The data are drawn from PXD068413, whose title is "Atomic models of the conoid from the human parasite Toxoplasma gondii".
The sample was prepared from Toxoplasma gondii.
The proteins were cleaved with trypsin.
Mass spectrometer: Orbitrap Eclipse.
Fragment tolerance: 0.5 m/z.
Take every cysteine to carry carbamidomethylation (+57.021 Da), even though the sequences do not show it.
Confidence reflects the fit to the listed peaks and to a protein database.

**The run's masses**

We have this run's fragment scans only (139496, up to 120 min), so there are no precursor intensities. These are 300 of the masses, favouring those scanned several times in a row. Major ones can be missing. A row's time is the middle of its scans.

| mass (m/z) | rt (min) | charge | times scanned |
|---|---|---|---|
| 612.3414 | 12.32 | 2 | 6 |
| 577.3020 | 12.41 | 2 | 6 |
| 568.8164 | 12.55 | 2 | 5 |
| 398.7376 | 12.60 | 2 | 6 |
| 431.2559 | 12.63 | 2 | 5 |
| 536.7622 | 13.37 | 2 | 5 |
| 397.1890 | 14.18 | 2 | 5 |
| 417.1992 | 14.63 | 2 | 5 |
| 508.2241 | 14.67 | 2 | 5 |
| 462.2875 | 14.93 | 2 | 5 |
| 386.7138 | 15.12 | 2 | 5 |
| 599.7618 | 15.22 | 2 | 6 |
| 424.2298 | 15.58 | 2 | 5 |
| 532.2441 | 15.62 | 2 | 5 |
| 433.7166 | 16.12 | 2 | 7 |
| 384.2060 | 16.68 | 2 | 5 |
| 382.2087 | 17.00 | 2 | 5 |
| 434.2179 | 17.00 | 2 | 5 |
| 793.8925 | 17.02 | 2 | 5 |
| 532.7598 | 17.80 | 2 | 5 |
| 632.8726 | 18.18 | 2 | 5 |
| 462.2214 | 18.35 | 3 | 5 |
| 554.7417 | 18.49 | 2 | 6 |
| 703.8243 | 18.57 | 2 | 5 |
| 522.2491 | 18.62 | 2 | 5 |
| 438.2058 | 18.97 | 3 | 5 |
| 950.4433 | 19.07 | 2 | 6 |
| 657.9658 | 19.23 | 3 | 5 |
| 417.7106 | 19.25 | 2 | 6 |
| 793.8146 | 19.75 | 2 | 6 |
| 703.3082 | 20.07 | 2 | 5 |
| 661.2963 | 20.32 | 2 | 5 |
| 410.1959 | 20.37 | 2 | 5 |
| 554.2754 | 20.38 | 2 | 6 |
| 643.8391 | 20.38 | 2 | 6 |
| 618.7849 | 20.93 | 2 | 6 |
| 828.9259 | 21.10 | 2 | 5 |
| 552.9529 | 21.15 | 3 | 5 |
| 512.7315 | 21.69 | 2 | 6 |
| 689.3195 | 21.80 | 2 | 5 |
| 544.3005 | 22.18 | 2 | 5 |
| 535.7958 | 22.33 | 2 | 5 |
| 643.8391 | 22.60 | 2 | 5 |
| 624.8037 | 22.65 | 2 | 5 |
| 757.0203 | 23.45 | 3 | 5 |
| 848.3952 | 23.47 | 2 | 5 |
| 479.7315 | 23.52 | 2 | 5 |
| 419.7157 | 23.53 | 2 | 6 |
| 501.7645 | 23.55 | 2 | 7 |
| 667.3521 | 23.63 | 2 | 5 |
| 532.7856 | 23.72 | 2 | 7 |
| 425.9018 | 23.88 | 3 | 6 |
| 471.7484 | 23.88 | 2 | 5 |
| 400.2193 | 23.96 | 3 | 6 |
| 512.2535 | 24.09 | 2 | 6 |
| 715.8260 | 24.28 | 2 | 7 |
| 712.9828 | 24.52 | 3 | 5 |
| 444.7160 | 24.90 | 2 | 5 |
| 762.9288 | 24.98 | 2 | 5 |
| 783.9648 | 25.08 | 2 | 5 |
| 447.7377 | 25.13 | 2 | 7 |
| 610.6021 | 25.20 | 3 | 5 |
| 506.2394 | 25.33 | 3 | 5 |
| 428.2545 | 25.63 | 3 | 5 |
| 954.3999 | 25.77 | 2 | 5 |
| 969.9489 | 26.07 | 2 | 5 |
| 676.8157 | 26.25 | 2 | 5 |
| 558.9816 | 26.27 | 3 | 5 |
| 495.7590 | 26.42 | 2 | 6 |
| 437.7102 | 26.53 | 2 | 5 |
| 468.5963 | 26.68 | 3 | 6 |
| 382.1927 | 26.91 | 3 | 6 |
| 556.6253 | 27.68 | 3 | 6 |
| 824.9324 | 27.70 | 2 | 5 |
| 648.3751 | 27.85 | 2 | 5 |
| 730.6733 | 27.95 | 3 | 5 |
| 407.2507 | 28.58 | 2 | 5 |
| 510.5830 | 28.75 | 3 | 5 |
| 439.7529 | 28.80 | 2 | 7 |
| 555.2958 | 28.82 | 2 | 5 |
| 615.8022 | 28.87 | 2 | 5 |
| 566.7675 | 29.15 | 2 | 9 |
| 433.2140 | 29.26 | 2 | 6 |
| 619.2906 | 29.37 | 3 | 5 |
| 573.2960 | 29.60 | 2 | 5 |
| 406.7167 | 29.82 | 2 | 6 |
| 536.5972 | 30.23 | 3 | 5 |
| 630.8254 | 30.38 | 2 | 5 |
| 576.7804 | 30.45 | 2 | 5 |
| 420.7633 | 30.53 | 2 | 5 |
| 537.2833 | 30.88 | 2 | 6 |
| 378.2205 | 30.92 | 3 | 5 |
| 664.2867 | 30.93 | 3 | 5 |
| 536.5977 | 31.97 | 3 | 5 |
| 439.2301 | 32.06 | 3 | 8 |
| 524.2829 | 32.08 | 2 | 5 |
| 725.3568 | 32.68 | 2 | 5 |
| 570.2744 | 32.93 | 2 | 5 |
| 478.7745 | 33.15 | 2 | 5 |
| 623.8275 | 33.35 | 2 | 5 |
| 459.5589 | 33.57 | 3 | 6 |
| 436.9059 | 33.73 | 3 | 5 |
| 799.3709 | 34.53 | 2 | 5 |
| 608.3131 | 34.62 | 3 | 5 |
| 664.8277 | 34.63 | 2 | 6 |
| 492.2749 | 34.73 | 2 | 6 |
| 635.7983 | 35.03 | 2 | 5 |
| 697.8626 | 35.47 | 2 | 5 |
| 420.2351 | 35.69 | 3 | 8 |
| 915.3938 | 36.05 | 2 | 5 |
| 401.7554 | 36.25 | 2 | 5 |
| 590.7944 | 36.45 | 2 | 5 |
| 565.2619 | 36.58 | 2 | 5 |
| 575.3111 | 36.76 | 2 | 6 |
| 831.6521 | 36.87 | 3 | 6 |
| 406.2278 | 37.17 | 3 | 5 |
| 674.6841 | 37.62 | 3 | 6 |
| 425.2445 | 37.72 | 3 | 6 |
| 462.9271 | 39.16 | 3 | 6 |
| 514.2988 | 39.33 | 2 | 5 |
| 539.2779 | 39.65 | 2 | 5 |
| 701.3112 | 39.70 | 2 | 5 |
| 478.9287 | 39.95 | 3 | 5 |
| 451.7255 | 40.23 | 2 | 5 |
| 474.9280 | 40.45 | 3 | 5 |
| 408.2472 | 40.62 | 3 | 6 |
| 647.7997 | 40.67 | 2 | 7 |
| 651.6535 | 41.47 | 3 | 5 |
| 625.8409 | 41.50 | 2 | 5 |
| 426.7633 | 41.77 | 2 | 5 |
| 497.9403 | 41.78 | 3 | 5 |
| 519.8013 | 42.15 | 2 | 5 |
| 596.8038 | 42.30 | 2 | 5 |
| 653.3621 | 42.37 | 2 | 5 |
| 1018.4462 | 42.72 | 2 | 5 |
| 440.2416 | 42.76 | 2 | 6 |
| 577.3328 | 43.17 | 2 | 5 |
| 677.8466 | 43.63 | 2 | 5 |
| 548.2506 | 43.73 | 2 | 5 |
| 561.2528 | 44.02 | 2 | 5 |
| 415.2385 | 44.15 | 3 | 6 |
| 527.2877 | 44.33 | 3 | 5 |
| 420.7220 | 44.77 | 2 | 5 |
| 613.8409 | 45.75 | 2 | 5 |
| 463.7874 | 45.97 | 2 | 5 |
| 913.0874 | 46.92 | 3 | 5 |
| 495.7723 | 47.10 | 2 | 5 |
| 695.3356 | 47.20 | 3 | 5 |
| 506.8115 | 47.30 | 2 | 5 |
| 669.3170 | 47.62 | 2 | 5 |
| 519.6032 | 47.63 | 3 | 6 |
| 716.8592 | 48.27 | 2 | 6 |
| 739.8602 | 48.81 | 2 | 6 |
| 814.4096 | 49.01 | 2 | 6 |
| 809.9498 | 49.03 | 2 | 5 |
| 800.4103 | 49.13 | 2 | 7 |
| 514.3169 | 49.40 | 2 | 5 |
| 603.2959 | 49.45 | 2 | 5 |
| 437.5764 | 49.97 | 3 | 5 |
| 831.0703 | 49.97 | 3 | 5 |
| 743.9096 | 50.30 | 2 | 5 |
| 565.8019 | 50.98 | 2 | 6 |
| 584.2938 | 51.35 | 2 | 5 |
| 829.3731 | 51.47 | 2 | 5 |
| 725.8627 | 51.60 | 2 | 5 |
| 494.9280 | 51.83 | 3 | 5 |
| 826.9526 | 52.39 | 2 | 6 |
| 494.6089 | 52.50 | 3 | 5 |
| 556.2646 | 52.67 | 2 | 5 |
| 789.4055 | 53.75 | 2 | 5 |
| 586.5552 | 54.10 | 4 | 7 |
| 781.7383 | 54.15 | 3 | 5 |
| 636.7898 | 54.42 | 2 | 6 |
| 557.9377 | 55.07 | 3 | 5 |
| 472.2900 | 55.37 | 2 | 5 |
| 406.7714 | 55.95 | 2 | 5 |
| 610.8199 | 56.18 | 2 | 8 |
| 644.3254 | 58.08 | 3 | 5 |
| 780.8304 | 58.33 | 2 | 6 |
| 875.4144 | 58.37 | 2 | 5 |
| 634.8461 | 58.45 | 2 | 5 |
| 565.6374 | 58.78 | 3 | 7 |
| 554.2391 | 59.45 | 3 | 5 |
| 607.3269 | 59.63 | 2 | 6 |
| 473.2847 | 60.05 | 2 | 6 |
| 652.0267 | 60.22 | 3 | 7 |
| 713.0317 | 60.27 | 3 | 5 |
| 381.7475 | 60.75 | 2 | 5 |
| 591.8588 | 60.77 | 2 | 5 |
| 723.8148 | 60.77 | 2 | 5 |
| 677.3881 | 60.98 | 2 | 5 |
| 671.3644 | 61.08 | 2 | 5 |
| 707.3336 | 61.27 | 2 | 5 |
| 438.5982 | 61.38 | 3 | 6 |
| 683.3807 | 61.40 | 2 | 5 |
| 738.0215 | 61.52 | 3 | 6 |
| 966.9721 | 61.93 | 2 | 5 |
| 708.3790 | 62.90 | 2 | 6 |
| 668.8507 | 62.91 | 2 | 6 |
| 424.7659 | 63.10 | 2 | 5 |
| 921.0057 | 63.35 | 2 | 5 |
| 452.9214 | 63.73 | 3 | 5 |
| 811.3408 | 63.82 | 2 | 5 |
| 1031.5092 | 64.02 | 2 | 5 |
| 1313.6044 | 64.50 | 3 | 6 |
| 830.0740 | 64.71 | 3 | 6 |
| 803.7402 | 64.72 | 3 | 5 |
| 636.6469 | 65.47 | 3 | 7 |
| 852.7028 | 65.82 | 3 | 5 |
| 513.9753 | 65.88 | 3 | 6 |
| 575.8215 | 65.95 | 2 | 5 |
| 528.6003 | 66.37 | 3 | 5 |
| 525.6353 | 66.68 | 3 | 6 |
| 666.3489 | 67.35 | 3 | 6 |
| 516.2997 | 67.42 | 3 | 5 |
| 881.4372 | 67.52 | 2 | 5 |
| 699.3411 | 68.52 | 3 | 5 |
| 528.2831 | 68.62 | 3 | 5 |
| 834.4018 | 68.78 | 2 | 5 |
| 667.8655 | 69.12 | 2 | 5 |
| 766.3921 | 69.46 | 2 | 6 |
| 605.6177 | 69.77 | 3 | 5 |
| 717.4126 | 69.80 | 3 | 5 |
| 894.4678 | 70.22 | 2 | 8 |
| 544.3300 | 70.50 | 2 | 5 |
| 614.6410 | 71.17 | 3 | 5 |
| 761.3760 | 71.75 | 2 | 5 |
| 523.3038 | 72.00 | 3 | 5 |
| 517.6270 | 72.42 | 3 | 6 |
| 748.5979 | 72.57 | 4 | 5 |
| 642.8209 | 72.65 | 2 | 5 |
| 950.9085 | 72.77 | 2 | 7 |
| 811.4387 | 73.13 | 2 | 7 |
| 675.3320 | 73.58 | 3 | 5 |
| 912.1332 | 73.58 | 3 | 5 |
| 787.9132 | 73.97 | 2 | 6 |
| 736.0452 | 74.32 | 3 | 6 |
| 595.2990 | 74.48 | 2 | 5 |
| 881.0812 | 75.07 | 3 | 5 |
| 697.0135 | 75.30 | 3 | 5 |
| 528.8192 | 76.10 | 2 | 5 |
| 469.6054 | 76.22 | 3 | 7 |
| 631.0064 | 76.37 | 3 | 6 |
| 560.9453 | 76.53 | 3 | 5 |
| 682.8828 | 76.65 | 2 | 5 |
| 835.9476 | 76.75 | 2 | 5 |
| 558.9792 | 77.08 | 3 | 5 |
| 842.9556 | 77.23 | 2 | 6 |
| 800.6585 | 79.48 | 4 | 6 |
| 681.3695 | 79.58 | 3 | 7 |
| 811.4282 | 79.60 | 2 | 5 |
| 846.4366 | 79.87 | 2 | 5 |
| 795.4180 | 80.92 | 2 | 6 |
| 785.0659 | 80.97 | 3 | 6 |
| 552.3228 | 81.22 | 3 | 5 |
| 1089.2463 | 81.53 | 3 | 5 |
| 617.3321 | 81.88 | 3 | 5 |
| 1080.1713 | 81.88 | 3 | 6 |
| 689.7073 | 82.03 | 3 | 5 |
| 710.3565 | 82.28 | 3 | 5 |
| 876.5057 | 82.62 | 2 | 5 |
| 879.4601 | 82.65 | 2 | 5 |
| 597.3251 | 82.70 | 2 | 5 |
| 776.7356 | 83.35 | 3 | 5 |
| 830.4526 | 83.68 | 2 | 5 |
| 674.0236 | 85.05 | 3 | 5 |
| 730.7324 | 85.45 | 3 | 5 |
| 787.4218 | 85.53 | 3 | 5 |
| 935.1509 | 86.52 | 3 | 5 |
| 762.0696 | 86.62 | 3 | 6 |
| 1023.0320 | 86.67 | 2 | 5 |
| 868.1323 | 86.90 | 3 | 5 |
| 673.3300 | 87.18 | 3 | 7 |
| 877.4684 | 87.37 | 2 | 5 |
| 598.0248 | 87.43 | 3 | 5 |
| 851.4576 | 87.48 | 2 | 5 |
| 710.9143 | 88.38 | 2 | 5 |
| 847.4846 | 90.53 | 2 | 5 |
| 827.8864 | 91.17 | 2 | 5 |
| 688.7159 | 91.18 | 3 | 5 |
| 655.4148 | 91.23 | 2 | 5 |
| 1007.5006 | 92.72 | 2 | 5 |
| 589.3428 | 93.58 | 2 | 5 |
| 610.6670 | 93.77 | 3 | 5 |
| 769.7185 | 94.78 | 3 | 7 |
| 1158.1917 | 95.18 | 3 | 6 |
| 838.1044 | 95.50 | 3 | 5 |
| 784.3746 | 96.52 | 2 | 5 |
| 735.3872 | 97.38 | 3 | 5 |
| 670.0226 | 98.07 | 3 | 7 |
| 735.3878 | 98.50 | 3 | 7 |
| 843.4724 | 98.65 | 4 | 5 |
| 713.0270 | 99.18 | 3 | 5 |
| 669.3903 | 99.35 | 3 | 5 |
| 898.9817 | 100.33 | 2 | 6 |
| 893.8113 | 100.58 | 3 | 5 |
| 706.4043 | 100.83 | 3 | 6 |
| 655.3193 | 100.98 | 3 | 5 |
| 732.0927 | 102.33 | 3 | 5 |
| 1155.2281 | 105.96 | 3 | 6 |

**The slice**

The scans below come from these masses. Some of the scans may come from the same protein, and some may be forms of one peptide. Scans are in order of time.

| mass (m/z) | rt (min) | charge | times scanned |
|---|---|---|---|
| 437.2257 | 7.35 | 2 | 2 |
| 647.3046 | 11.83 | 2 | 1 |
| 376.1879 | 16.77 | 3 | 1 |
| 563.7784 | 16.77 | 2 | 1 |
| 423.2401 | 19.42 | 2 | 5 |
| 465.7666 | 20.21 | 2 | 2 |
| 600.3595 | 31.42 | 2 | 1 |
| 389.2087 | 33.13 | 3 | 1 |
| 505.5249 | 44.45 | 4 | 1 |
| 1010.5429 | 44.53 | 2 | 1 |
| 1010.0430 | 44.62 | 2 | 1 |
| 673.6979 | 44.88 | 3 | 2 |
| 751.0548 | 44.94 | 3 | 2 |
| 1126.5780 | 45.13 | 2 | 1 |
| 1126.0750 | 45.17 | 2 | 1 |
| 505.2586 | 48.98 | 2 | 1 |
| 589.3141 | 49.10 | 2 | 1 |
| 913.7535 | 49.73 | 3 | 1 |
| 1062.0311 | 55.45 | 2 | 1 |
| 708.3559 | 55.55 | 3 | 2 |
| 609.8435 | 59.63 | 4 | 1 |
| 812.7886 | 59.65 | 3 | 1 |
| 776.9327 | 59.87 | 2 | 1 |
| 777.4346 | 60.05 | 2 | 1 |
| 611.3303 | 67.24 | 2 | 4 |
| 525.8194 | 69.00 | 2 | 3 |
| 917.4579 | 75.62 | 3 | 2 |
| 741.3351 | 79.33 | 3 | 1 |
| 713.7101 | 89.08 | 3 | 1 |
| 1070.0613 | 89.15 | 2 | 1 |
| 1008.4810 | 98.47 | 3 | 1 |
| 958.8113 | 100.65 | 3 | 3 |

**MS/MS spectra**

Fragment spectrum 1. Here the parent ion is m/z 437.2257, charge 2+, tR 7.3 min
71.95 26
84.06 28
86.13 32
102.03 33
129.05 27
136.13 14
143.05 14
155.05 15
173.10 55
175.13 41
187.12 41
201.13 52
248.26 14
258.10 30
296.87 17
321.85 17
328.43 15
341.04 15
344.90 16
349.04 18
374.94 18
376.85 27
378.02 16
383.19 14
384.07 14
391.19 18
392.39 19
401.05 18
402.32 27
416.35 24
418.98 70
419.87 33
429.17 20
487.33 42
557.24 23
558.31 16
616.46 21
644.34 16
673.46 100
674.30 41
Identified fragments:
ion	m/z
y1 +R	175.13
y4 +AAV	416.35
y5 +A	487.33
y6 +E	616.46
y7 +G	673.46
b2 +AE	201.13
b3 +G	258.10
a2	173.10
y7 iso1	674.30
Peptide: AEGEAAAVR
Confidence: 99%
Source protein: SPFH domain / Band 7 family protein (TGME49_222210, S8GU03)

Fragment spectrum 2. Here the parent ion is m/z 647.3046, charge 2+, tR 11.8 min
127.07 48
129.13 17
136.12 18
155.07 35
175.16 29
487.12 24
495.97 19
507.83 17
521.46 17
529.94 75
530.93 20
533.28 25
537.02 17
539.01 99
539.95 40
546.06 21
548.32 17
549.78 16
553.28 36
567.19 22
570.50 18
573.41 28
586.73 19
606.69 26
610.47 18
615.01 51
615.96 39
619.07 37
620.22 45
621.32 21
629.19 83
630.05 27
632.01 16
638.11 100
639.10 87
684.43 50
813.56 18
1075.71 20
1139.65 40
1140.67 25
Identified fragments:
ion	m/z
y1 +R	175.16
y6	684.43
y7 +E	813.56
y10 +PTQ	1139.65
y10++	570.50
y11++ +P	619.07
b2 +GP	155.07
a2	127.07
parent-H2O++	638.11
y10 iso1	1140.67
Peptide: GPPTQEPGAM(+15.99)HR
Confidence: 99%
Source protein: Ubiquitin-conjugating enzyme subfamily protein (TGME49_251640, S8G125)

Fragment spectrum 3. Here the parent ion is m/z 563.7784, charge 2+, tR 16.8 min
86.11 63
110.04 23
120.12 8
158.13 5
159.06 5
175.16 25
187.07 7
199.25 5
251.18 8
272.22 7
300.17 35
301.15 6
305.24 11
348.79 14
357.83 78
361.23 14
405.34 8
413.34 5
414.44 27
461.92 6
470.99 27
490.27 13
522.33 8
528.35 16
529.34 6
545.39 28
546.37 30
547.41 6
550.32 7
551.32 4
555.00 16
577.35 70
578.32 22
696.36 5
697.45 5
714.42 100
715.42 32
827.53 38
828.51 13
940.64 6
Identified fragments:
ion	m/z
y1 +R	175.16
y3 +GE	361.23
y4 +E	490.27
y5 +S	577.35
y6 +H	714.42
y6++	357.83
y7 +L	827.53
y7++	414.44
y8 +I	940.64
y8++	470.99
y9++ +D	528.35
b2 +AD	187.07
b3 +I	300.17
b4 +L	413.34
b5 +H	550.32
y1-NH3	158.13
y6-H2O	696.36
y6-H2O++	348.79
y7-H2O++	405.34
y8-H2O++	461.92
a2	159.06
a3	272.22
a5	522.33
parent-H2O++	555.00
imm. L/I	86.11
imm. H	110.04
y5 iso1	578.32
y6 iso1	715.42
y7 iso1	828.51
Peptide: ADILHSEGER
Confidence: 99%
Source protein: SPFH domain / Band 7 family protein (TGME49_222210, S8GU03)

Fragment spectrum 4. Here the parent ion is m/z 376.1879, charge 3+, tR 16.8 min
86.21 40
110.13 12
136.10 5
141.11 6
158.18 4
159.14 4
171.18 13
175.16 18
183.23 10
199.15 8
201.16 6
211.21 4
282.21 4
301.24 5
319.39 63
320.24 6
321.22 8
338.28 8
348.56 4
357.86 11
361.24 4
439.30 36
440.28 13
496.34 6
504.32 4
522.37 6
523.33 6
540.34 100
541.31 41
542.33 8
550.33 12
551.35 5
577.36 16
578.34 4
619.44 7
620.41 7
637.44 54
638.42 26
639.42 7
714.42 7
Same neutral mass as scan 3, in a different charge state and at about the same time. Shared peaks include that scan's b5, y1, y3, y5, y6 and y6++.
Identified fragments:
ion	m/z
y1 +R	175.16
y3 +GE	361.24
y5 +SE	577.36
y6 +H	714.42
y6++	357.86
b5	550.33
b6 +S	637.44
b6++	319.39
y1-NH3	158.18
b3-H2O	282.21
b6-H2O	619.44
imm. L/I	86.21
imm. H	110.13
b5 iso1	551.35
y5 iso1	578.34
b6 iso1	638.42
Peptide: ADILHSEGER
Confidence: 95%
Source protein: SPFH domain / Band 7 family protein (TGME49_222210, S8GU03)

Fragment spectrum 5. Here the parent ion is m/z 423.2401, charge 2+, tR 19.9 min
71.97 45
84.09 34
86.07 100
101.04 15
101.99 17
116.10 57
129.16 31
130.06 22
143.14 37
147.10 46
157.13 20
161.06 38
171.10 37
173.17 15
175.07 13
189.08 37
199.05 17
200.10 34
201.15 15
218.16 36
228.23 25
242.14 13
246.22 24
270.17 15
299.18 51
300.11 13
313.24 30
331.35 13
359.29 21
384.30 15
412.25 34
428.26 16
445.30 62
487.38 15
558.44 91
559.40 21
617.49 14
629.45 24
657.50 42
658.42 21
Identified fragments:
ion	m/z
y1 +K	147.10
y2 +A	218.16
y3 +L	331.35
y4 +N	445.30
y5 +I	558.44
y6 +A	629.45
y1-H2O	129.16
y3-H2O	313.24
y4-NH3	428.26
b2-H2O	199.05
b3-H2O	270.17
a1	101.99
a2	189.08
imm. L/I	86.07
y5 iso1	559.40
Peptide: ESAINLAK
Confidence: 98%
Source protein: SPFH domain / Band 7 family protein (TGME49_222210, S8GU03)

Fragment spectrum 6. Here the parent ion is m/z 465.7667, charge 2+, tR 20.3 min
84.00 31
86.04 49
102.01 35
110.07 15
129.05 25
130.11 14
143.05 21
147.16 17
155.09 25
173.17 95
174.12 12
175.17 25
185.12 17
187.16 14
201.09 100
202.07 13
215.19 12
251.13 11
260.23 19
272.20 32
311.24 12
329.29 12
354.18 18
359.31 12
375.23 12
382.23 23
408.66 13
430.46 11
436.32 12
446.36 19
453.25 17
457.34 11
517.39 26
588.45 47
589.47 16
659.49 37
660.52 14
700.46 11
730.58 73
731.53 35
Identified fragments:
ion	m/z
y1 +K	147.16
y2 +L	260.23
y3 +V	359.31
y4 +S	446.36
y5 +A	517.39
y6 +A	588.45
y7 +A	659.49
y8 +A	730.58
y9++ +E	430.46
b2 +AE	201.09
b3 +A	272.20
a2	173.17
imm. L/I	86.04
y6 iso1	589.47
y7 iso1	660.52
y8 iso1	731.53
Peptide: AEAAAASVLK
Confidence: 99%
Source protein: SPFH domain / Band 7 family protein (TGME49_222210, S8GU03)

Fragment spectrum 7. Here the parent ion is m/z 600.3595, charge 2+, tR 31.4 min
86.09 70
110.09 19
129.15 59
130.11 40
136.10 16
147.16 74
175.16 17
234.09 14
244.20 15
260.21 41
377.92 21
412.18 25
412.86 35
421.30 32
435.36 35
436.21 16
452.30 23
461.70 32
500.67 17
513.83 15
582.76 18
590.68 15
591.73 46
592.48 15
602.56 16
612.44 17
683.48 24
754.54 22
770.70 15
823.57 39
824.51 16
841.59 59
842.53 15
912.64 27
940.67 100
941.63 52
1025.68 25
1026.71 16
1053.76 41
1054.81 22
Identified fragments:
ion	m/z
y1 +K	147.16
y2 +L	260.21
b6	612.44
b7 +A	683.48
b8 +A	754.54
b8++	377.92
b9 +S	841.59
b10 +V	940.67
b11 +L	1053.76
y1-H2O	129.15
b4-H2O	452.30
b9-H2O	823.57
a11	1025.68
b9++ or y9-H2O++	421.30
y10-H2O or a10	912.64
parent-H2O++	591.73
b10 iso1	941.63
b11 iso1	1054.81
Peptide: LRAEAAAASVLK
Confidence: 99%
Source protein: SPFH domain / Band 7 family protein (TGME49_222210, S8GU03)

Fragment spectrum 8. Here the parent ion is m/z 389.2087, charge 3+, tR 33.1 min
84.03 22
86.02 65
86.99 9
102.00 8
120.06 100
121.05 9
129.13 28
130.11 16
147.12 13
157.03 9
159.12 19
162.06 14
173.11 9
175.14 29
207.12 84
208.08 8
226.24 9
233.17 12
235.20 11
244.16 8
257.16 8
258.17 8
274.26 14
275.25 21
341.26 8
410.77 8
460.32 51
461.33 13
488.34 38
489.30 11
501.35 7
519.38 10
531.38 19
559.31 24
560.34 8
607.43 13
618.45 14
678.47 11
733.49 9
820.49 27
Identified fragments:
ion	m/z
y1 +R	175.14
y2 +V	274.26
y3 +W	460.32
y4 +F	607.43
y5 +A	678.47
b4	488.34
b5 +A	559.31
b3-H2O	341.26
a1	129.13
imm. F	120.06
imm. W	159.12
y3 iso1	461.33
b4 iso1	489.30
b5 iso1	560.34
Peptide: RTTEAFWVR
Confidence: 99%
Source protein: SPFH domain / Band 7 family protein (TGME49_222210, S8GU03)

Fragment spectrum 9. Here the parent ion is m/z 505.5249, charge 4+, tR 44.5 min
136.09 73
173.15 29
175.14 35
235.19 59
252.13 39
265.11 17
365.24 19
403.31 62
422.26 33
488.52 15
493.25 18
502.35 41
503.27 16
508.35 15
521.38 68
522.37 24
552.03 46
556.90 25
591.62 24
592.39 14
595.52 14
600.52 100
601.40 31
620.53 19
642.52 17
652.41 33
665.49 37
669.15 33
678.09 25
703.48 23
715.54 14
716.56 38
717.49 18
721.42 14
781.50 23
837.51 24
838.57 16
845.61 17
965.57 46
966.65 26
Identified fragments:
ion	m/z
y1 +R	175.14
y3 +VE	403.31
y4 +V	502.35
y5 +Y	665.49
y7 +TA	837.51
y8 +Q	965.57
y9++ +H	552.03
y10++ +P	600.52
b2 +NH	252.13
b3 +L	365.24
b4 +G	422.26
b5 +V	521.38
b6 +V	620.53
b7 +T	721.42
b12++	642.52
b13++ +A	678.09
b7-H2O	703.48
b13-H2O++	669.15
imm. Y	136.09
y4 iso1	503.27
b5 iso1	522.37
y7 iso1	838.57
y8 iso1	966.65
Peptide: NHLGVVTVPHQTAYVVER
Confidence: 99%
Source protein: SPFH domain / Band 7 family protein (TGME49_222210, S8GU03)

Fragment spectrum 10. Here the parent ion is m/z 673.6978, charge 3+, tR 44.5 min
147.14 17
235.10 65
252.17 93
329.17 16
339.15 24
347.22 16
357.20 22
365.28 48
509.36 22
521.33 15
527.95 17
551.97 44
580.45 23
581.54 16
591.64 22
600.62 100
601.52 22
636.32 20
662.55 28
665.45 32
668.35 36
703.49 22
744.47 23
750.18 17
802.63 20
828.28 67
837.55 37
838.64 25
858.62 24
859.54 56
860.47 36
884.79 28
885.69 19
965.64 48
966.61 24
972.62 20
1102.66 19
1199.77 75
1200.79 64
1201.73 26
Same neutral mass as scan 9, at another charge and at about the same time. The peaks in common include scan 9's b2, b3, b5, y5, y7, y8, y9++ and y10++.
Identified fragments:
ion	m/z
y5	665.45
y7 +TA	837.55
y8 +Q	965.64
y9 +H	1102.66
y9++	551.97
y10 +P	1199.77
y10++	600.62
y13++ +VTV	750.18
y15++ +GV	828.28
y16++ +L	884.79
b2 +NH	252.17
b3 +L	365.28
b5 +GV	521.33
b10++	527.95
b16++	858.62
b3-H2O	347.22
b7-H2O	703.49
b8-H2O	802.63
y7 iso1	838.64
y8 iso1	966.61
y10 iso1	1200.79
Peptide: NHLGVVTVPHQTAYVVER
Confidence: 99%
Source protein: SPFH domain / Band 7 family protein (TGME49_222210, S8GU03)

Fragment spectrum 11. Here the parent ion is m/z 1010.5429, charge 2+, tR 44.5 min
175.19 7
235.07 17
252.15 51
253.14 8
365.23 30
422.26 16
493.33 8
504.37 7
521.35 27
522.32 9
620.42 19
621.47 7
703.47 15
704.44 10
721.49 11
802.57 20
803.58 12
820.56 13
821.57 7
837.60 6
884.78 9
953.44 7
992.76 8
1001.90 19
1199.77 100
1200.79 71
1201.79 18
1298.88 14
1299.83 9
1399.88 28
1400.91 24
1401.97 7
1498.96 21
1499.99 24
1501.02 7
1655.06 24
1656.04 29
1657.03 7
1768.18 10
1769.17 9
Identified fragments:
ion	m/z
y1 +R	175.19
y7	837.60
y10 +PHQ	1199.77
y11 +V	1298.88
y12 +T	1399.88
y13 +V	1498.96
y15 +GV	1655.06
y16 +L	1768.18
y16++	884.78
y17++ +H	953.44
b2 +NH	252.15
b3 +L	365.23
b4 +G	422.26
b5 +V	521.35
b6 +V	620.42
b7 +T	721.49
b8 +V	820.56
b2-NH3	235.07
b5-NH3	504.37
b7-H2O	703.47
b8-H2O	802.57
b14-H2O	1499.99
a5	493.33
parent-NH3++	1001.90
b5 iso1	522.32
b6 iso1	621.47
b8 iso1	821.57
y10 iso1	1200.79
y11 iso1	1299.83
y12 iso1	1400.91
b14-H2O iso1	1501.02
y15 iso1	1656.04
y16 iso1	1769.17
Peptide: NHLGVVTVPHQTAYVVER picked at isotope +1
Confidence: 99%
Source protein: SPFH domain / Band 7 family protein (TGME49_222210, S8GU03)

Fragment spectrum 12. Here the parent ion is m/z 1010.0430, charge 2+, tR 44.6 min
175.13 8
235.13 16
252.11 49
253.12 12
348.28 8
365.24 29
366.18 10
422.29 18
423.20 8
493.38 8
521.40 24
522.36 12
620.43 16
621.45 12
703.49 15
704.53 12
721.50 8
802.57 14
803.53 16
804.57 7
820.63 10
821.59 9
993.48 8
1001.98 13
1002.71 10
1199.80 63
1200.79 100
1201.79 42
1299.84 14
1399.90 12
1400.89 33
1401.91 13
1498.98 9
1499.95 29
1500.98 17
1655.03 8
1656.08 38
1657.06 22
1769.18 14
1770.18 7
The same neutral mass as scan 10, in a different charge state and at about the same time. The peaks in common include scan 10's b2, b3, b5 and y10.
Identified fragments:
ion	m/z
y1 +R	175.13
y10	1199.80
y12 +TV	1399.90
y13 +V	1498.98
y15 +GV	1655.03
b2 +NH	252.11
b3 +L	365.24
b4 +G	422.29
b5 +V	521.40
b6 +V	620.43
b7 +T	721.50
b8 +V	820.63
b2-NH3	235.13
b3-NH3	348.28
b7-H2O	703.49
b8-H2O	802.57
b8-NH3	803.53
b14-H2O	1499.95
a5	493.38
b3 iso1	366.18
b8-NH3 iso1	804.57
b14-H2O iso1	1500.98
Peptide: NHLGVVTVPHQTAYVVER
Confidence: 90%
Source protein: SPFH domain / Band 7 family protein (TGME49_222210, S8GU03)

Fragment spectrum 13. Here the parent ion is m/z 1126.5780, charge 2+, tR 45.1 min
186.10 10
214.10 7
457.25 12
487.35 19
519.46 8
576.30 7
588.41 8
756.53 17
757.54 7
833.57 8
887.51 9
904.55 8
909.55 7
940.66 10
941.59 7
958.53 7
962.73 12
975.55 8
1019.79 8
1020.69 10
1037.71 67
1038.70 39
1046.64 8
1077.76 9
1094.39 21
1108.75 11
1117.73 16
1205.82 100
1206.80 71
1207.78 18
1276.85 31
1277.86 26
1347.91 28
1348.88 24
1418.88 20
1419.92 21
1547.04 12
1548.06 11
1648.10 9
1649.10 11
Identified fragments:
ion	m/z
y4	487.35
y5 +T	588.41
y7 +PA	756.53
y9 +PS	940.66
y10 +P	1037.71
y11 +A	1108.75
y12 +P	1205.82
y13 +A	1276.85
y14 +A	1347.91
y15 +A	1418.88
y16 +Q	1547.04
y17 +T	1648.10
y21++	1019.79
b2 +NV	214.10
b5 +DGA	457.25
b8 +FTQ	833.57
b9 +A	904.55
b10 +A	975.55
b11 +A	1046.64
y10-NH3	1020.69
b9-NH3	887.51
b10-NH3	958.53
a2	186.10
a6	576.30
y7 iso1	757.54
y9 iso1	941.59
y10 iso1	1038.70
y12 iso1	1206.80
y13 iso1	1277.86
y14 iso1	1348.88
y15 iso1	1419.92
y16 iso1	1548.06
y17 iso1	1649.10
Peptide: NVDGAFTQAAAPAPPSPATPSRK picked at isotope +1
Confidence: 99%
Source protein: SPFH domain / Band 7 family protein (TGME49_222210, S8GU03)

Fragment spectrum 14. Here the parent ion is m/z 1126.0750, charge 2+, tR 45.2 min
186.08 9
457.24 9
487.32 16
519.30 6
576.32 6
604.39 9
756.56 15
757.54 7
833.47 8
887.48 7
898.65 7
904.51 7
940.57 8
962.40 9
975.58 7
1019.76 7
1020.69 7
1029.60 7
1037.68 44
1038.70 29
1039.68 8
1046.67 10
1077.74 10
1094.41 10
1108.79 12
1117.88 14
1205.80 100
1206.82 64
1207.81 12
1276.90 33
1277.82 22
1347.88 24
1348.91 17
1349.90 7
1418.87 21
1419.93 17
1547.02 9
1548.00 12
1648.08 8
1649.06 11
Identified fragments:
ion	m/z
y4	487.32
y7 +PAT	756.56
y9 +PS	940.57
y10 +P	1037.68
y11 +A	1108.79
y12 +P	1205.80
y13 +A	1276.90
y14 +A	1347.88
y15 +A	1418.87
y16 +Q	1547.02
y17 +T	1648.08
y20++ +GAF	962.40
b5	457.24
b6 +F	604.39
b8 +TQ	833.47
b9 +A	904.51
b10 +A	975.58
b11 +A	1046.67
b9-NH3	887.48
b11-NH3	1029.60
a6	576.32
y7 iso1	757.54
y10 iso1	1038.70
y12 iso1	1206.82
y13 iso1	1277.82
y14 iso1	1348.91
y15 iso1	1419.93
Peptide: NVDGAFTQAAAPAPPSPATPSRK
Confidence: 99%
Source protein: SPFH domain / Band 7 family protein (TGME49_222210, S8GU03)

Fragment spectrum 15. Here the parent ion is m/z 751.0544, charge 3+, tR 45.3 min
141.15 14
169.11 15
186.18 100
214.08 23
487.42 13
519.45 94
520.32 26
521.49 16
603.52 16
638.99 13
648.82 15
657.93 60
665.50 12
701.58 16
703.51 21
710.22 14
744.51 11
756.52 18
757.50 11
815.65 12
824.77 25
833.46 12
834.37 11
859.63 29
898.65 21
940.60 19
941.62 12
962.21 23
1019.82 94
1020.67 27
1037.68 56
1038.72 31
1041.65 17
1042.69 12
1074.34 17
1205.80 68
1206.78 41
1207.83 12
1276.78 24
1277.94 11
Same neutral mass as scan 14, at another charge and at about the same time. Shared peaks include scan 14's b8, y4, y7, y9, y10, y12, y13 and y20++.
Identified fragments:
ion	m/z
y4	487.42
y7 +PAT	756.52
y9 +PS	940.60
y10 +P	1037.68
y10++	519.45
y12 +PA	1205.80
y12++	603.52
y13 +A	1276.78
y13++	638.99
y15++ +AA	710.22
y17++ +TQ	824.77
y20++ +GAF	962.21
y21++ +D	1019.82
b2 +NV	214.08
b8	833.46
y14-H2O++	665.50
y17-H2O++	815.65
a2	186.18
y7 iso1	757.50
y9 iso1	941.62
y10 iso1	1038.72
y12 iso1	1206.78
y13 iso1	1277.94
Peptide: NVDGAFTQAAAPAPPSPATPSRK
Confidence: 90%
Source protein: SPFH domain / Band 7 family protein (TGME49_222210, S8GU03)

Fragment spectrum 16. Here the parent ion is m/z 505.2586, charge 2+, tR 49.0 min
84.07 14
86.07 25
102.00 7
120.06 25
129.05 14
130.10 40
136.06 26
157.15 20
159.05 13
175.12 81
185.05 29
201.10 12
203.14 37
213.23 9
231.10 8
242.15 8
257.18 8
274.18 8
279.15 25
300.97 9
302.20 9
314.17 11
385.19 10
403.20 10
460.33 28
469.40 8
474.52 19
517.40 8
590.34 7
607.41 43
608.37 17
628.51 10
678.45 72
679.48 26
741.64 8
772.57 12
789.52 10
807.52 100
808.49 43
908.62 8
Compared with scan 8, the neutral mass is about 156.10 Da lighter. Recurring here: that scan's y2, y3, y4 and y5. Moved by the same mass: that scan's b5 to 403.20 (b4 here).
Identified fragments:
ion	m/z
y2 +VR	274.18
y3 +W	460.33
y4 +F	607.41
y5 +A	678.45
y6 +E	807.52
y7 +T	908.62
b2 +TT	203.14
b4 +EA	403.20
y1-H2O	157.15
y2-NH3	257.18
y4-NH3	590.34
y6-H2O	789.52
b2-H2O	185.05
b3-H2O	314.17
b4-H2O	385.19
y1 or a2	175.12
imm. F	120.06
imm. W	159.05
y4 iso1	608.37
y5 iso1	679.48
y6 iso1	808.49
Peptide: TTEAFWVR
Confidence: 99%
Source protein: SPFH domain / Band 7 family protein (TGME49_222210, S8GU03)

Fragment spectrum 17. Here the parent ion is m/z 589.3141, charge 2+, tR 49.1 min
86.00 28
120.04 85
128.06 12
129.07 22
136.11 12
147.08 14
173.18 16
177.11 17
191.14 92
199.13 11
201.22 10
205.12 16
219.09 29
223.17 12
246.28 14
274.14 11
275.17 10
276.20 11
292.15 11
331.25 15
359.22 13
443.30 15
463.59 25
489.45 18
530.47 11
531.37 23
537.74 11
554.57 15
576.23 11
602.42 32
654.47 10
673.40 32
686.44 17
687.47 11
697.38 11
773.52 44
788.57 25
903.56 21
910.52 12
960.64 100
Identified fragments:
ion	m/z
y1 +K	147.08
y3 +AG	275.17
y5 +PA	443.30
y6 +S	530.47
y8 +GV	686.44
y9 +S	773.52
b2 +GF	205.12
b3 +S	292.15
b10	903.56
y1-H2O	129.07
b3-H2O	274.14
b6-H2O	531.37
a2	177.11
imm. L/I	86.00
imm. F	120.04
Peptide: GFSLSGVSPAAGK
Confidence: 99%
Source protein: Ubiquitin-conjugating enzyme subfamily protein (TGME49_251640, S8G125)

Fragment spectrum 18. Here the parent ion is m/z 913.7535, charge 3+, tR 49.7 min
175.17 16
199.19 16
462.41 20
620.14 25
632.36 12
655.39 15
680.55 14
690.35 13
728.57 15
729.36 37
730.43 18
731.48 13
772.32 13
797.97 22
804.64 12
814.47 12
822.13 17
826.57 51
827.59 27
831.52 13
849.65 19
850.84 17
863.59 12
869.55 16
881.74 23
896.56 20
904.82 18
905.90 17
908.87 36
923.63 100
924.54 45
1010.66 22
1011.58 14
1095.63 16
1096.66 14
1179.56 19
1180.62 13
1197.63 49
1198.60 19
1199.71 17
Identified fragments:
ion	m/z
y3++ +DSK	175.17
y6 +PVS	632.36
y7 +P	729.36
y8 +P	826.57
y9 +P	923.63
y9++	462.41
y10 +S	1010.66
y14++	772.32
b10	1197.63
b15++	908.87
b7-NH3	863.59
y7 iso1	730.43
y8 iso1	827.59
y9 iso1	924.54
y10 iso1	1011.58
b10 iso1	1198.60
Peptide: LLENLCHSETPCM(+15.99)QSPPPPVSDSK
Confidence: 90%
Source protein: Signal recognition particle subunit SRP68 (TGME49_258070, S8F3W3)

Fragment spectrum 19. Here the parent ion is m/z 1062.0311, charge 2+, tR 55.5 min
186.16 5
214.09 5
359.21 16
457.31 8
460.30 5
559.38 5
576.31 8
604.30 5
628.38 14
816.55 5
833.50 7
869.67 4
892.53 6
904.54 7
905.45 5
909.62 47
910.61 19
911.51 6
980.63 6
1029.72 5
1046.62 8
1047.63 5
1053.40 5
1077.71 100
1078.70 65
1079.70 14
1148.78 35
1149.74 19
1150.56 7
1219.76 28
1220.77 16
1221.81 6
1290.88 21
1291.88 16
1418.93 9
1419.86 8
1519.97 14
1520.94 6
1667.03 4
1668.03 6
Against scan 14, this peptide measures about 128.09 Da lighter. Shared peaks include scan 14's b5, b6, b8, b9 and b11. Moved by the same mass: that scan's y4 to 359.21 (y3 here), y7 to 628.38 (y6 here), y10 to 909.62 (y9 here), y11 to 980.63 (y10 here), y12 to 1077.71 (y11 here).
Identified fragments:
ion	m/z
y3 +PSR	359.21
y4 +T	460.30
y6 +PA	628.38
y9 +PPS	909.62
y10 +A	980.63
y11 +P	1077.71
y12 +A	1148.78
y13 +A	1219.76
y14 +A	1290.88
y15 +Q	1418.93
y16 +T	1519.97
y17 +F	1667.03
y18++ +A	869.67
b2 +NV	214.09
b5 +DGA	457.31
b6 +F	604.30
b8 +TQ	833.50
b9 +A	904.54
b11 +AA	1046.62
y9-NH3	892.53
b8-NH3	816.55
b11-NH3	1029.72
a2	186.16
a6	576.31
y9 iso1	910.61
b11 iso1	1047.63
y11 iso1	1078.70
y12 iso1	1149.74
y13 iso1	1220.77
y14 iso1	1291.88
y15 iso1	1419.86
y16 iso1	1520.94
Peptide: NVDGAFTQAAAPAPPSPATPSR
Confidence: 99%
Source protein: SPFH domain / Band 7 family protein (TGME49_222210, S8GU03)

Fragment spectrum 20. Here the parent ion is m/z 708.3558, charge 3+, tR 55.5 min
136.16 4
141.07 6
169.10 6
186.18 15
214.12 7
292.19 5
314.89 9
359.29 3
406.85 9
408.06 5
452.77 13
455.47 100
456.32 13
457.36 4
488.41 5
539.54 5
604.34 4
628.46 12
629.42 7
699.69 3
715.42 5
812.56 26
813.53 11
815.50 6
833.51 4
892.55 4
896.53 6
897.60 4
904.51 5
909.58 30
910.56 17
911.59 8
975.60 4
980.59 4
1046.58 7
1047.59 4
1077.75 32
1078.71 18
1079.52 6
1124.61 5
The same neutral mass as scan 19, at another charge and at about the same time. Shared peaks include that scan's b8, b9, b11, y3, y6, y9, y10 and y11.
Identified fragments:
ion	m/z
y3 +PSR	359.29
y6 +PAT	628.46
y6++	314.89
y7 +S	715.42
y8 +P	812.56
y8++	406.85
y9 +P	909.58
y9++	455.47
y10 +A	980.59
y11 +P	1077.75
y11++	539.54
b2 +NV	214.12
b6	604.34
b8 +TQ	833.51
b9 +A	904.51
b9++	452.77
b10 +A	975.60
b11 +A	1046.58
y9-NH3	892.55
b8-H2O	815.50
a2	186.18
y6 iso1	629.42
y8 iso1	813.53
y9 iso1	910.56
b11 iso1	1047.59
y11 iso1	1078.71
Peptide: NVDGAFTQAAAPAPPSPATPSR
Confidence: 99%
Source protein: SPFH domain / Band 7 family protein (TGME49_222210, S8GU03)

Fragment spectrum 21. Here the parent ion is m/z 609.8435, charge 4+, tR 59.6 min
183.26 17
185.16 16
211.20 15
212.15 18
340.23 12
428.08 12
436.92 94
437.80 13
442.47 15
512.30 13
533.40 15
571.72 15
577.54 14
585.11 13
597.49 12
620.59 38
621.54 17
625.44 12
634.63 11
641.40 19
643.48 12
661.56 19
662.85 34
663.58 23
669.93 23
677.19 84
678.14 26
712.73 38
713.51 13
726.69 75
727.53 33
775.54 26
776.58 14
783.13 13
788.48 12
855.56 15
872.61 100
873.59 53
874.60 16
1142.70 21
Identified fragments:
ion	m/z
y5	533.40
y6 +Q	661.56
y7 +N	775.54
y8 +P	872.61
y8++	436.92
y13++	712.73
b2 +IA	185.16
b10	1142.70
b11++ +P	620.59
b12++ +I	677.19
b13++ +V	726.69
b14++ +I	783.13
y8-NH3	855.56
b6-H2O	625.44
b6 or y6-H2O	643.48
y7 iso1	776.58
y8 iso1	873.59
Peptide: IAYAHSLKEEPIVIPNQTAITK
Confidence: 99%
Source protein: SPFH domain / Band 7 family protein (TGME49_222210, S8GU03)

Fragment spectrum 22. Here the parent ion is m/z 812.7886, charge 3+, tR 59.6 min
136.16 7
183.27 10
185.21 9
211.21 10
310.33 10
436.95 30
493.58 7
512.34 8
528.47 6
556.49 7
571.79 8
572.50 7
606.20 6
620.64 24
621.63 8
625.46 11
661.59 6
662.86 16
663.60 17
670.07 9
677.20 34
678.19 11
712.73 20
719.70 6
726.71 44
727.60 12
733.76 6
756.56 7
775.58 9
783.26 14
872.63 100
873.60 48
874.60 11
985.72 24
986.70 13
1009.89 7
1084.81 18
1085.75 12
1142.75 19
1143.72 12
Same neutral mass as scan 21, at another charge and at about the same time. Shared peaks include that scan's b12++, b13++, b14++, y6, y7, y8, y8++ and y13++.
Identified fragments:
ion	m/z
y6	661.59
y7 +N	775.58
y8 +P	872.63
y8++	436.95
y9 +I	985.72
y9++	493.58
y10 +V	1084.81
y13++ +EPI	712.73
y18++	1009.89
b2 +IA	185.21
b5 +YAH	556.49
b7 +SL	756.56
b10 +KEE	1142.75
b10++	571.79
b11++ +P	620.64
b12++ +I	677.20
b13++ +V	726.71
b14++ +I	783.26
b6-H2O	625.46
a5	528.47
imm. Y	136.16
y8 iso1	873.60
y9 iso1	986.70
y10 iso1	1085.75
b10 iso1	1143.72
Peptide: IAYAHSLKEEPIVIPNQTAITK
Confidence: 99%
Source protein: SPFH domain / Band 7 family protein (TGME49_222210, S8GU03)

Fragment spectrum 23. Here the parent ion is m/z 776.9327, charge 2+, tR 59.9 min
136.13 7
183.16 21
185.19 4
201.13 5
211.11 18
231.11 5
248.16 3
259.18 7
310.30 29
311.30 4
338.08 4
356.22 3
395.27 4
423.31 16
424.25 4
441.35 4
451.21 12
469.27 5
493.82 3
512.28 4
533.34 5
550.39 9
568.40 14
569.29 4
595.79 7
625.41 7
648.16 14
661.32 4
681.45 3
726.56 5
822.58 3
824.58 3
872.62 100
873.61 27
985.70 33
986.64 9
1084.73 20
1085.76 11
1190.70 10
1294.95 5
Compared with scan 22, the neutral mass is about 883.49 Da lighter. Recurring here: scan 22's y8, y9 and y10. Moved by the same mass: scan 22's b10 to 259.18 (b2 here).
Identified fragments:
ion	m/z
y2 +TK	248.16
y5 +TAI	533.34
y8 +PNQ	872.62
y9 +I	985.70
y10 +V	1084.73
y12 +PI	1294.95
y12++	648.16
b2 +EE	259.18
b3 +P	356.22
b4 +I	469.27
b5 +V	568.40
b6 +I	681.45
b3-H2O	338.08
b4-H2O	451.21
b5-H2O	550.39
a2	231.11
a4	441.35
b5 iso1	569.29
y8 iso1	873.61
y9 iso1	986.64
y10 iso1	1085.76
Peptide: EEPIVIPNQTAITK
Confidence: 99%
Source protein: SPFH domain / Band 7 family protein (TGME49_222210, S8GU03)

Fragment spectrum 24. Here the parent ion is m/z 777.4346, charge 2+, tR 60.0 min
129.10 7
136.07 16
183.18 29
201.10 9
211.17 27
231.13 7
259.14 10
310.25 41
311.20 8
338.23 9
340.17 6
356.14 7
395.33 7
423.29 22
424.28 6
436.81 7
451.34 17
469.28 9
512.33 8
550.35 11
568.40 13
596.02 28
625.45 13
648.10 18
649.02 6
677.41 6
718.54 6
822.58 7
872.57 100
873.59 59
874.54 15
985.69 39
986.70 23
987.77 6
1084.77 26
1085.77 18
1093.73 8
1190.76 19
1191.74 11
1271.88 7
Identified fragments:
ion	m/z
y8	872.57
y8++	436.81
y9 +I	985.69
y10 +V	1084.77
y12++ +PI	648.10
b2 +EE	259.14
b3 +P	356.14
b4 +I	469.28
b5 +V	568.40
y1-H2O	129.10
b3-H2O	338.23
b4-H2O	451.34
b5-H2O	550.35
a10	1093.73
y8 iso1	873.59
y9 iso1	986.70
y10 iso1	1085.77
Peptide: EEPIVIPNQTAITK picked at isotope +1
Confidence: 90%
Source protein: SPFH domain / Band 7 family protein (TGME49_222210, S8GU03)

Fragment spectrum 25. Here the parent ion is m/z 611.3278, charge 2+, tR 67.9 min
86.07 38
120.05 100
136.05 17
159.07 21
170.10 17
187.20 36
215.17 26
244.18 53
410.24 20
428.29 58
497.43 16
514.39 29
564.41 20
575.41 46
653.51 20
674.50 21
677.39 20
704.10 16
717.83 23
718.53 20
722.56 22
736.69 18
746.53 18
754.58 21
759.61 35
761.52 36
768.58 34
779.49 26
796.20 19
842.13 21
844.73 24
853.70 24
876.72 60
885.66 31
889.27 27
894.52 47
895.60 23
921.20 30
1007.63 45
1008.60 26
Identified fragments:
ion	m/z
y4	564.41
y6 +NT	779.49
y7 +D	894.52
y8 +L	1007.63
b2 +LT	215.17
a2	187.20
imm. F	120.05
y7 iso1	895.60
y8 iso1	1008.60
Peptide: LTLDNTFLER
Confidence: 90%
Source protein: SPFH domain / Band 7 family protein (TGME49_222210, S8GU03)

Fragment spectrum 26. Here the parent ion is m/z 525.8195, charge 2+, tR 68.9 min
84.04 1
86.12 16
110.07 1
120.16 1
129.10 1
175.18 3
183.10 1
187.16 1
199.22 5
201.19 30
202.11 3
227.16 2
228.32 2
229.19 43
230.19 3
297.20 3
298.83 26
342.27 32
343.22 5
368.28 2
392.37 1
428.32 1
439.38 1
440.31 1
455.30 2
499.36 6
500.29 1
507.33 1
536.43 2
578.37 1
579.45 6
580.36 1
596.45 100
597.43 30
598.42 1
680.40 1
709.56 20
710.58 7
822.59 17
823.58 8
Identified fragments:
ion	m/z
y1 +R	175.18
y4 +PNI	499.36
y5 +P	596.45
y5++	298.83
y6 +L	709.56
y7 +L	822.59
b2 +DI	229.19
b3 +L	342.27
b4 +L	455.30
y5-NH3	579.45
a2	201.19
imm. L/I	86.12
y4 iso1	500.29
y5-NH3 iso1	580.36
y5 iso1	597.43
y6 iso1	710.58
y7 iso1	823.58
Peptide: DILLPPNIR
Confidence: 99%
Source protein: SPFH domain / Band 7 family protein (TGME49_222210, S8GU03)

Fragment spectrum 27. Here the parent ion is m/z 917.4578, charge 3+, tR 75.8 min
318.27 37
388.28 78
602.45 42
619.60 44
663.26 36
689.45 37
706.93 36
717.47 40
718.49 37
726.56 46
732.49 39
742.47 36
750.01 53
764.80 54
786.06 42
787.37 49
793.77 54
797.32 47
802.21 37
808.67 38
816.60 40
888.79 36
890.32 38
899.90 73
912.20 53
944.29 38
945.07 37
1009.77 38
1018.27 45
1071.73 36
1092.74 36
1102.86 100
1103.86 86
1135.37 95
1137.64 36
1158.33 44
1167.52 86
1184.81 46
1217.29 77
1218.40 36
Identified fragments: no assignments
Peptide: unknown

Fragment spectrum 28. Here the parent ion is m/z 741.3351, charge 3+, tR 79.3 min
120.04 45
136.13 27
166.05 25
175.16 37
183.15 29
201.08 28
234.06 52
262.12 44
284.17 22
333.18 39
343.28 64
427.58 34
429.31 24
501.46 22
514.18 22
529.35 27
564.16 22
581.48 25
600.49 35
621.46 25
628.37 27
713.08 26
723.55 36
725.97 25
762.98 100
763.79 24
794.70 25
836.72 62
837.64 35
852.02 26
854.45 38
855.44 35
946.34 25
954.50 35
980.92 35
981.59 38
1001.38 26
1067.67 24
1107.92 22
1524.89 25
Identified fragments:
ion	m/z
y1 +R	175.16
y3 +PA	343.28
y5 +YD	621.46
y13	1524.89
y13++	762.98
y14++ +F	836.72
y17++ +AAM(+15.99)	980.92
b2 +NF	262.12
b3 +A	333.18
b9++	529.35
a2	234.06
imm. F	120.04
imm. Y	136.13
Peptide: NFAAM(+15.99)FPDFVDDSKYDPAR
Confidence: 90%
Source protein: Ubiquitin-conjugating enzyme subfamily protein (TGME49_251640, S8G125)

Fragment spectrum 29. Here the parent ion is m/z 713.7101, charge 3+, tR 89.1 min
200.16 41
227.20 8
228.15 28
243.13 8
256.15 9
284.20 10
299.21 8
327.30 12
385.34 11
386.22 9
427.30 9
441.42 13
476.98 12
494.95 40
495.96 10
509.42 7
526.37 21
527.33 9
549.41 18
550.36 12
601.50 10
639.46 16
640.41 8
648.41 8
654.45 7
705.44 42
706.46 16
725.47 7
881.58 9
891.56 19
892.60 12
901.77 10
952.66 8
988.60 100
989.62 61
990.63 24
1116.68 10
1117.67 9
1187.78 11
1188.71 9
Identified fragments:
ion	m/z
y4	549.41
y5 +V	648.41
y6 +G	705.44
y7 +W	891.56
y8 +P	988.60
y8++	494.95
y9 +Q	1116.68
y10 +A	1187.78
b2 +NI	228.15
b3 +V	327.30
b5 +QA	526.37
b6 +I	639.46
b8 +NQ	881.58
b8++	441.42
b9 +A	952.66
b9++	476.98
b5-NH3	509.42
a2	200.16
a3	299.21
a7	725.47
b5 iso1	527.33
b6 iso1	640.41
y6 iso1	706.46
y7 iso1	892.60
y8 iso1	989.62
y10 iso1	1188.71
Peptide: NIVQAINQAAQPWGVTCLR
Confidence: 99%
Source protein: SPFH domain / Band 7 family protein (TGME49_222210, S8GU03)

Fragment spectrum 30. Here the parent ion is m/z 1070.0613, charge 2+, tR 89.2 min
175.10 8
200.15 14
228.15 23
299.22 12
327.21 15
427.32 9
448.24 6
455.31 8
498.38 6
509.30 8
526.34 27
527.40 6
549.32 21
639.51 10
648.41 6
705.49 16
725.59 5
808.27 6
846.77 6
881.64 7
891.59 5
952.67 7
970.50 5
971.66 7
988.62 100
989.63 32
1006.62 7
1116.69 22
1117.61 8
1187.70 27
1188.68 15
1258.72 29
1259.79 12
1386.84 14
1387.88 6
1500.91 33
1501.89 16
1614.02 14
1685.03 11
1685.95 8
Same neutral mass as scan 29, in a different charge state and at about the same time. The peaks in common include scan 29's b9, y4, y5, y6, y7, y8, y9 and y10.
Identified fragments:
ion	m/z
y1 +R	175.10
y3 +CL	448.24
y4 +T	549.32
y5 +V	648.41
y6 +G	705.49
y7 +W	891.59
y8 +P	988.62
y9 +Q	1116.69
y10 +A	1187.70
y11 +A	1258.72
y12 +Q	1386.84
y13 +N	1500.91
y14 +I	1614.02
y15 +A	1685.03
b2 +NI	228.15
b3 +V	327.21
b4 +Q	455.31
b5 +A	526.34
b6 +I	639.51
b8 +NQ	881.64
b9 +A	952.67
y8-H2O	970.50
y8-NH3	971.66
b5-NH3	509.30
b10-NH3	1006.62
a2	200.15
a3	299.22
a4	427.32
a5	498.38
a7	725.59
b5 iso1	527.40
y8 iso1	989.63
y9 iso1	1117.61
y10 iso1	1188.68
y11 iso1	1259.79
y12 iso1	1387.88
y13 iso1	1501.89
y15 iso1	1685.95
Peptide: NIVQAINQAAQPWGVTCLR
Confidence: 99%
Source protein: SPFH domain / Band 7 family protein (TGME49_222210, S8GU03)

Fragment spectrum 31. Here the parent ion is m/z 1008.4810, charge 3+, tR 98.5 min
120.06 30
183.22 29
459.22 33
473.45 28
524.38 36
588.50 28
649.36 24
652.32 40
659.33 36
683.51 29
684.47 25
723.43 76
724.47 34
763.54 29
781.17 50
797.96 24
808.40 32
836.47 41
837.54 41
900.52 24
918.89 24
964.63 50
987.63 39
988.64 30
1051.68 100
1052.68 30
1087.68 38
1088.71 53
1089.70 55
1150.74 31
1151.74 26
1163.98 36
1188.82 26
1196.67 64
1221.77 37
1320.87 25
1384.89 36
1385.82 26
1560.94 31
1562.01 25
Identified fragments:
ion	m/z
y4	524.38
y5 +Q	652.32
y6 +A	723.43
y7 +L	836.47
y8 +Q	964.63
y9 +S	1051.68
y10 +V	1150.74
y11 +A	1221.77
y12 +Y	1384.89
y14++ +PI	797.96
b4	459.22
b7 +YDA	808.40
b11-H2O	1196.67
y6 iso1	724.47
y9 iso1	1052.68
y10 iso1	1151.74
y12 iso1	1385.82
Peptide: ICNAYDASYGVTNPIYAVSQLAQTTM(+15.99)R
Confidence: 90%
Source protein: SPFH domain / Band 7 family protein (TGME49_222210, S8GU03)

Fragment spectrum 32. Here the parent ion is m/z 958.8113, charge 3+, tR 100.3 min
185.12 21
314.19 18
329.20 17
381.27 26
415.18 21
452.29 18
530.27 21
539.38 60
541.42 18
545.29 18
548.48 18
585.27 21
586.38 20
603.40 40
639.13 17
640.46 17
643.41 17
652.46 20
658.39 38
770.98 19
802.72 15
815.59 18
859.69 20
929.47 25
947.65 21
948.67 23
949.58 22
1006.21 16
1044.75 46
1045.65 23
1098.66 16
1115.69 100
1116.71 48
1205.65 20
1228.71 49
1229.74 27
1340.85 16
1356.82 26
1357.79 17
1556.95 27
Identified fragments:
ion	m/z
y3 +FSK	381.27
y4 +A	452.29
y5 +S	539.38
y6 +I	652.46
y7 +Y	815.59
y8 +N	929.47
y9 +D	1044.75
y10 +A	1115.69
y11 +L	1228.71
y12 +Q	1356.82
y14 +SL	1556.95
b2 +IA	185.12
b3 +E	314.19
b4 +T	415.18
b7 +SGV	658.39
b9 +SG	802.72
b10 +G	859.69
b13 +M(+15.99)QA	1205.65
b13++	603.40
y10-NH3	1098.66
b6-H2O	541.42
b7-H2O	640.46
y9 iso1	1045.65
y10 iso1	1116.71
y11 iso1	1229.74
y12 iso1	1357.79
Peptide: IAETSGVSGGM(+15.99)QALSLQLADNYISAFSK
Confidence: 99%
Source protein: SPFH domain / Band 7 family protein (TGME49_222210, S8GU03)

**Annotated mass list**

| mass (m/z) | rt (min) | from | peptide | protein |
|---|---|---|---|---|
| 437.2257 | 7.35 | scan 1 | AEGEAAAVR | SPFH domain / Band 7 family protein (S8GU03) |
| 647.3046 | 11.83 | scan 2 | GPPTQEPGAM(+15.99)HR | Ubiquitin-conjugating enzyme subfamily protein (S8G125) |
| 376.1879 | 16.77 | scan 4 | ADILHSEGER | SPFH domain / Band 7 family protein (S8GU03) |
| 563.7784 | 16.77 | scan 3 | ADILHSEGER | SPFH domain / Band 7 family protein (S8GU03) |
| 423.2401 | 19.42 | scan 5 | ESAINLAK | SPFH domain / Band 7 family protein (S8GU03) |
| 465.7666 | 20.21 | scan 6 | AEAAAASVLK | SPFH domain / Band 7 family protein (S8GU03) |
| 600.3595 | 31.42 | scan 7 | LRAEAAAASVLK | SPFH domain / Band 7 family protein (S8GU03) |
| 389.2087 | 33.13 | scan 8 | RTTEAFWVR | SPFH domain / Band 7 family protein (S8GU03) |
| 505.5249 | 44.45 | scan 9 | NHLGVVTVPHQTAYVVER | SPFH domain / Band 7 family protein (S8GU03) |
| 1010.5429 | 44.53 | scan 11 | NHLGVVTVPHQTAYVVER picked at isotope +1 | SPFH domain / Band 7 family protein (S8GU03) |
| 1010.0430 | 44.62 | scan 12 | NHLGVVTVPHQTAYVVER | SPFH domain / Band 7 family protein (S8GU03) |
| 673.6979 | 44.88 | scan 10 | NHLGVVTVPHQTAYVVER | SPFH domain / Band 7 family protein (S8GU03) |
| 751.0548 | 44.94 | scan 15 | NVDGAFTQAAAPAPPSPATPSRK | SPFH domain / Band 7 family protein (S8GU03) |
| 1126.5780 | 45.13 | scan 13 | NVDGAFTQAAAPAPPSPATPSRK picked at isotope +1 | SPFH domain / Band 7 family protein (S8GU03) |
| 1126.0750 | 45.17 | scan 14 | NVDGAFTQAAAPAPPSPATPSRK | SPFH domain / Band 7 family protein (S8GU03) |
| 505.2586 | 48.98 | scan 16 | TTEAFWVR | SPFH domain / Band 7 family protein (S8GU03) |
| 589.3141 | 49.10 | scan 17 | GFSLSGVSPAAGK | Ubiquitin-conjugating enzyme subfamily protein (S8G125) |
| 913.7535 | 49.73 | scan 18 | LLENLCHSETPCM(+15.99)QSPPPPVSDSK | Signal recognition particle subunit SRP68 (S8F3W3) |
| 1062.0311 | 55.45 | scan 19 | NVDGAFTQAAAPAPPSPATPSR | SPFH domain / Band 7 family protein (S8GU03) |
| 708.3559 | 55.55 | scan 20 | NVDGAFTQAAAPAPPSPATPSR | SPFH domain / Band 7 family protein (S8GU03) |
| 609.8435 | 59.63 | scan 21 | IAYAHSLKEEPIVIPNQTAITK | SPFH domain / Band 7 family protein (S8GU03) |
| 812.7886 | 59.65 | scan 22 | IAYAHSLKEEPIVIPNQTAITK | SPFH domain / Band 7 family protein (S8GU03) |
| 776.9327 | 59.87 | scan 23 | EEPIVIPNQTAITK | SPFH domain / Band 7 family protein (S8GU03) |
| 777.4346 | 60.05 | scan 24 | EEPIVIPNQTAITK picked at isotope +1 | SPFH domain / Band 7 family protein (S8GU03) |
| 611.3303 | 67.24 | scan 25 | LTLDNTFLER | SPFH domain / Band 7 family protein (S8GU03) |
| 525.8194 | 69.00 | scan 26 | DILLPPNIR | SPFH domain / Band 7 family protein (S8GU03) |
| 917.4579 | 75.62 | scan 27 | unknown | - |
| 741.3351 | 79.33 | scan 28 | NFAAM(+15.99)FPDFVDDSKYDPAR | Ubiquitin-conjugating enzyme subfamily protein (S8G125) |
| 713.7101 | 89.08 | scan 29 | NIVQAINQAAQPWGVTCLR | SPFH domain / Band 7 family protein (S8GU03) |
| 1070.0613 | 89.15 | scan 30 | NIVQAINQAAQPWGVTCLR | SPFH domain / Band 7 family protein (S8GU03) |
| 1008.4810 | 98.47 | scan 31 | ICNAYDASYGVTNPIYAVSQLAQTTM(+15.99)R | SPFH domain / Band 7 family protein (S8GU03) |
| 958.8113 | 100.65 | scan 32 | IAETSGVSGGM(+15.99)QALSLQLADNYISAFSK | SPFH domain / Band 7 family protein (S8GU03) |

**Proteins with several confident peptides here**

- Scans 1, 3, 4, 5, 6, 7, 8, 9, 10, 11, 12, 13, 14, 15, 16, 19, 20, 21, 22, 23, 24, 25, 26, 29, 30, 31 and 32: 17 peptides of SPFH domain / Band 7 family protein (TGME49_222210, S8GU03). These scans cover residues 136-162, 184-205, 220-246, 252-261, 267-285, 290-298, 313-330, 340-388 and 418-440 of its 440 residues.
- Scans 2, 17 and 28: 3 peptides of Ubiquitin-conjugating enzyme subfamily protein (TGME49_251640, S8G125). These scans cover residues 160-191 and 211-222 of its 275 residues.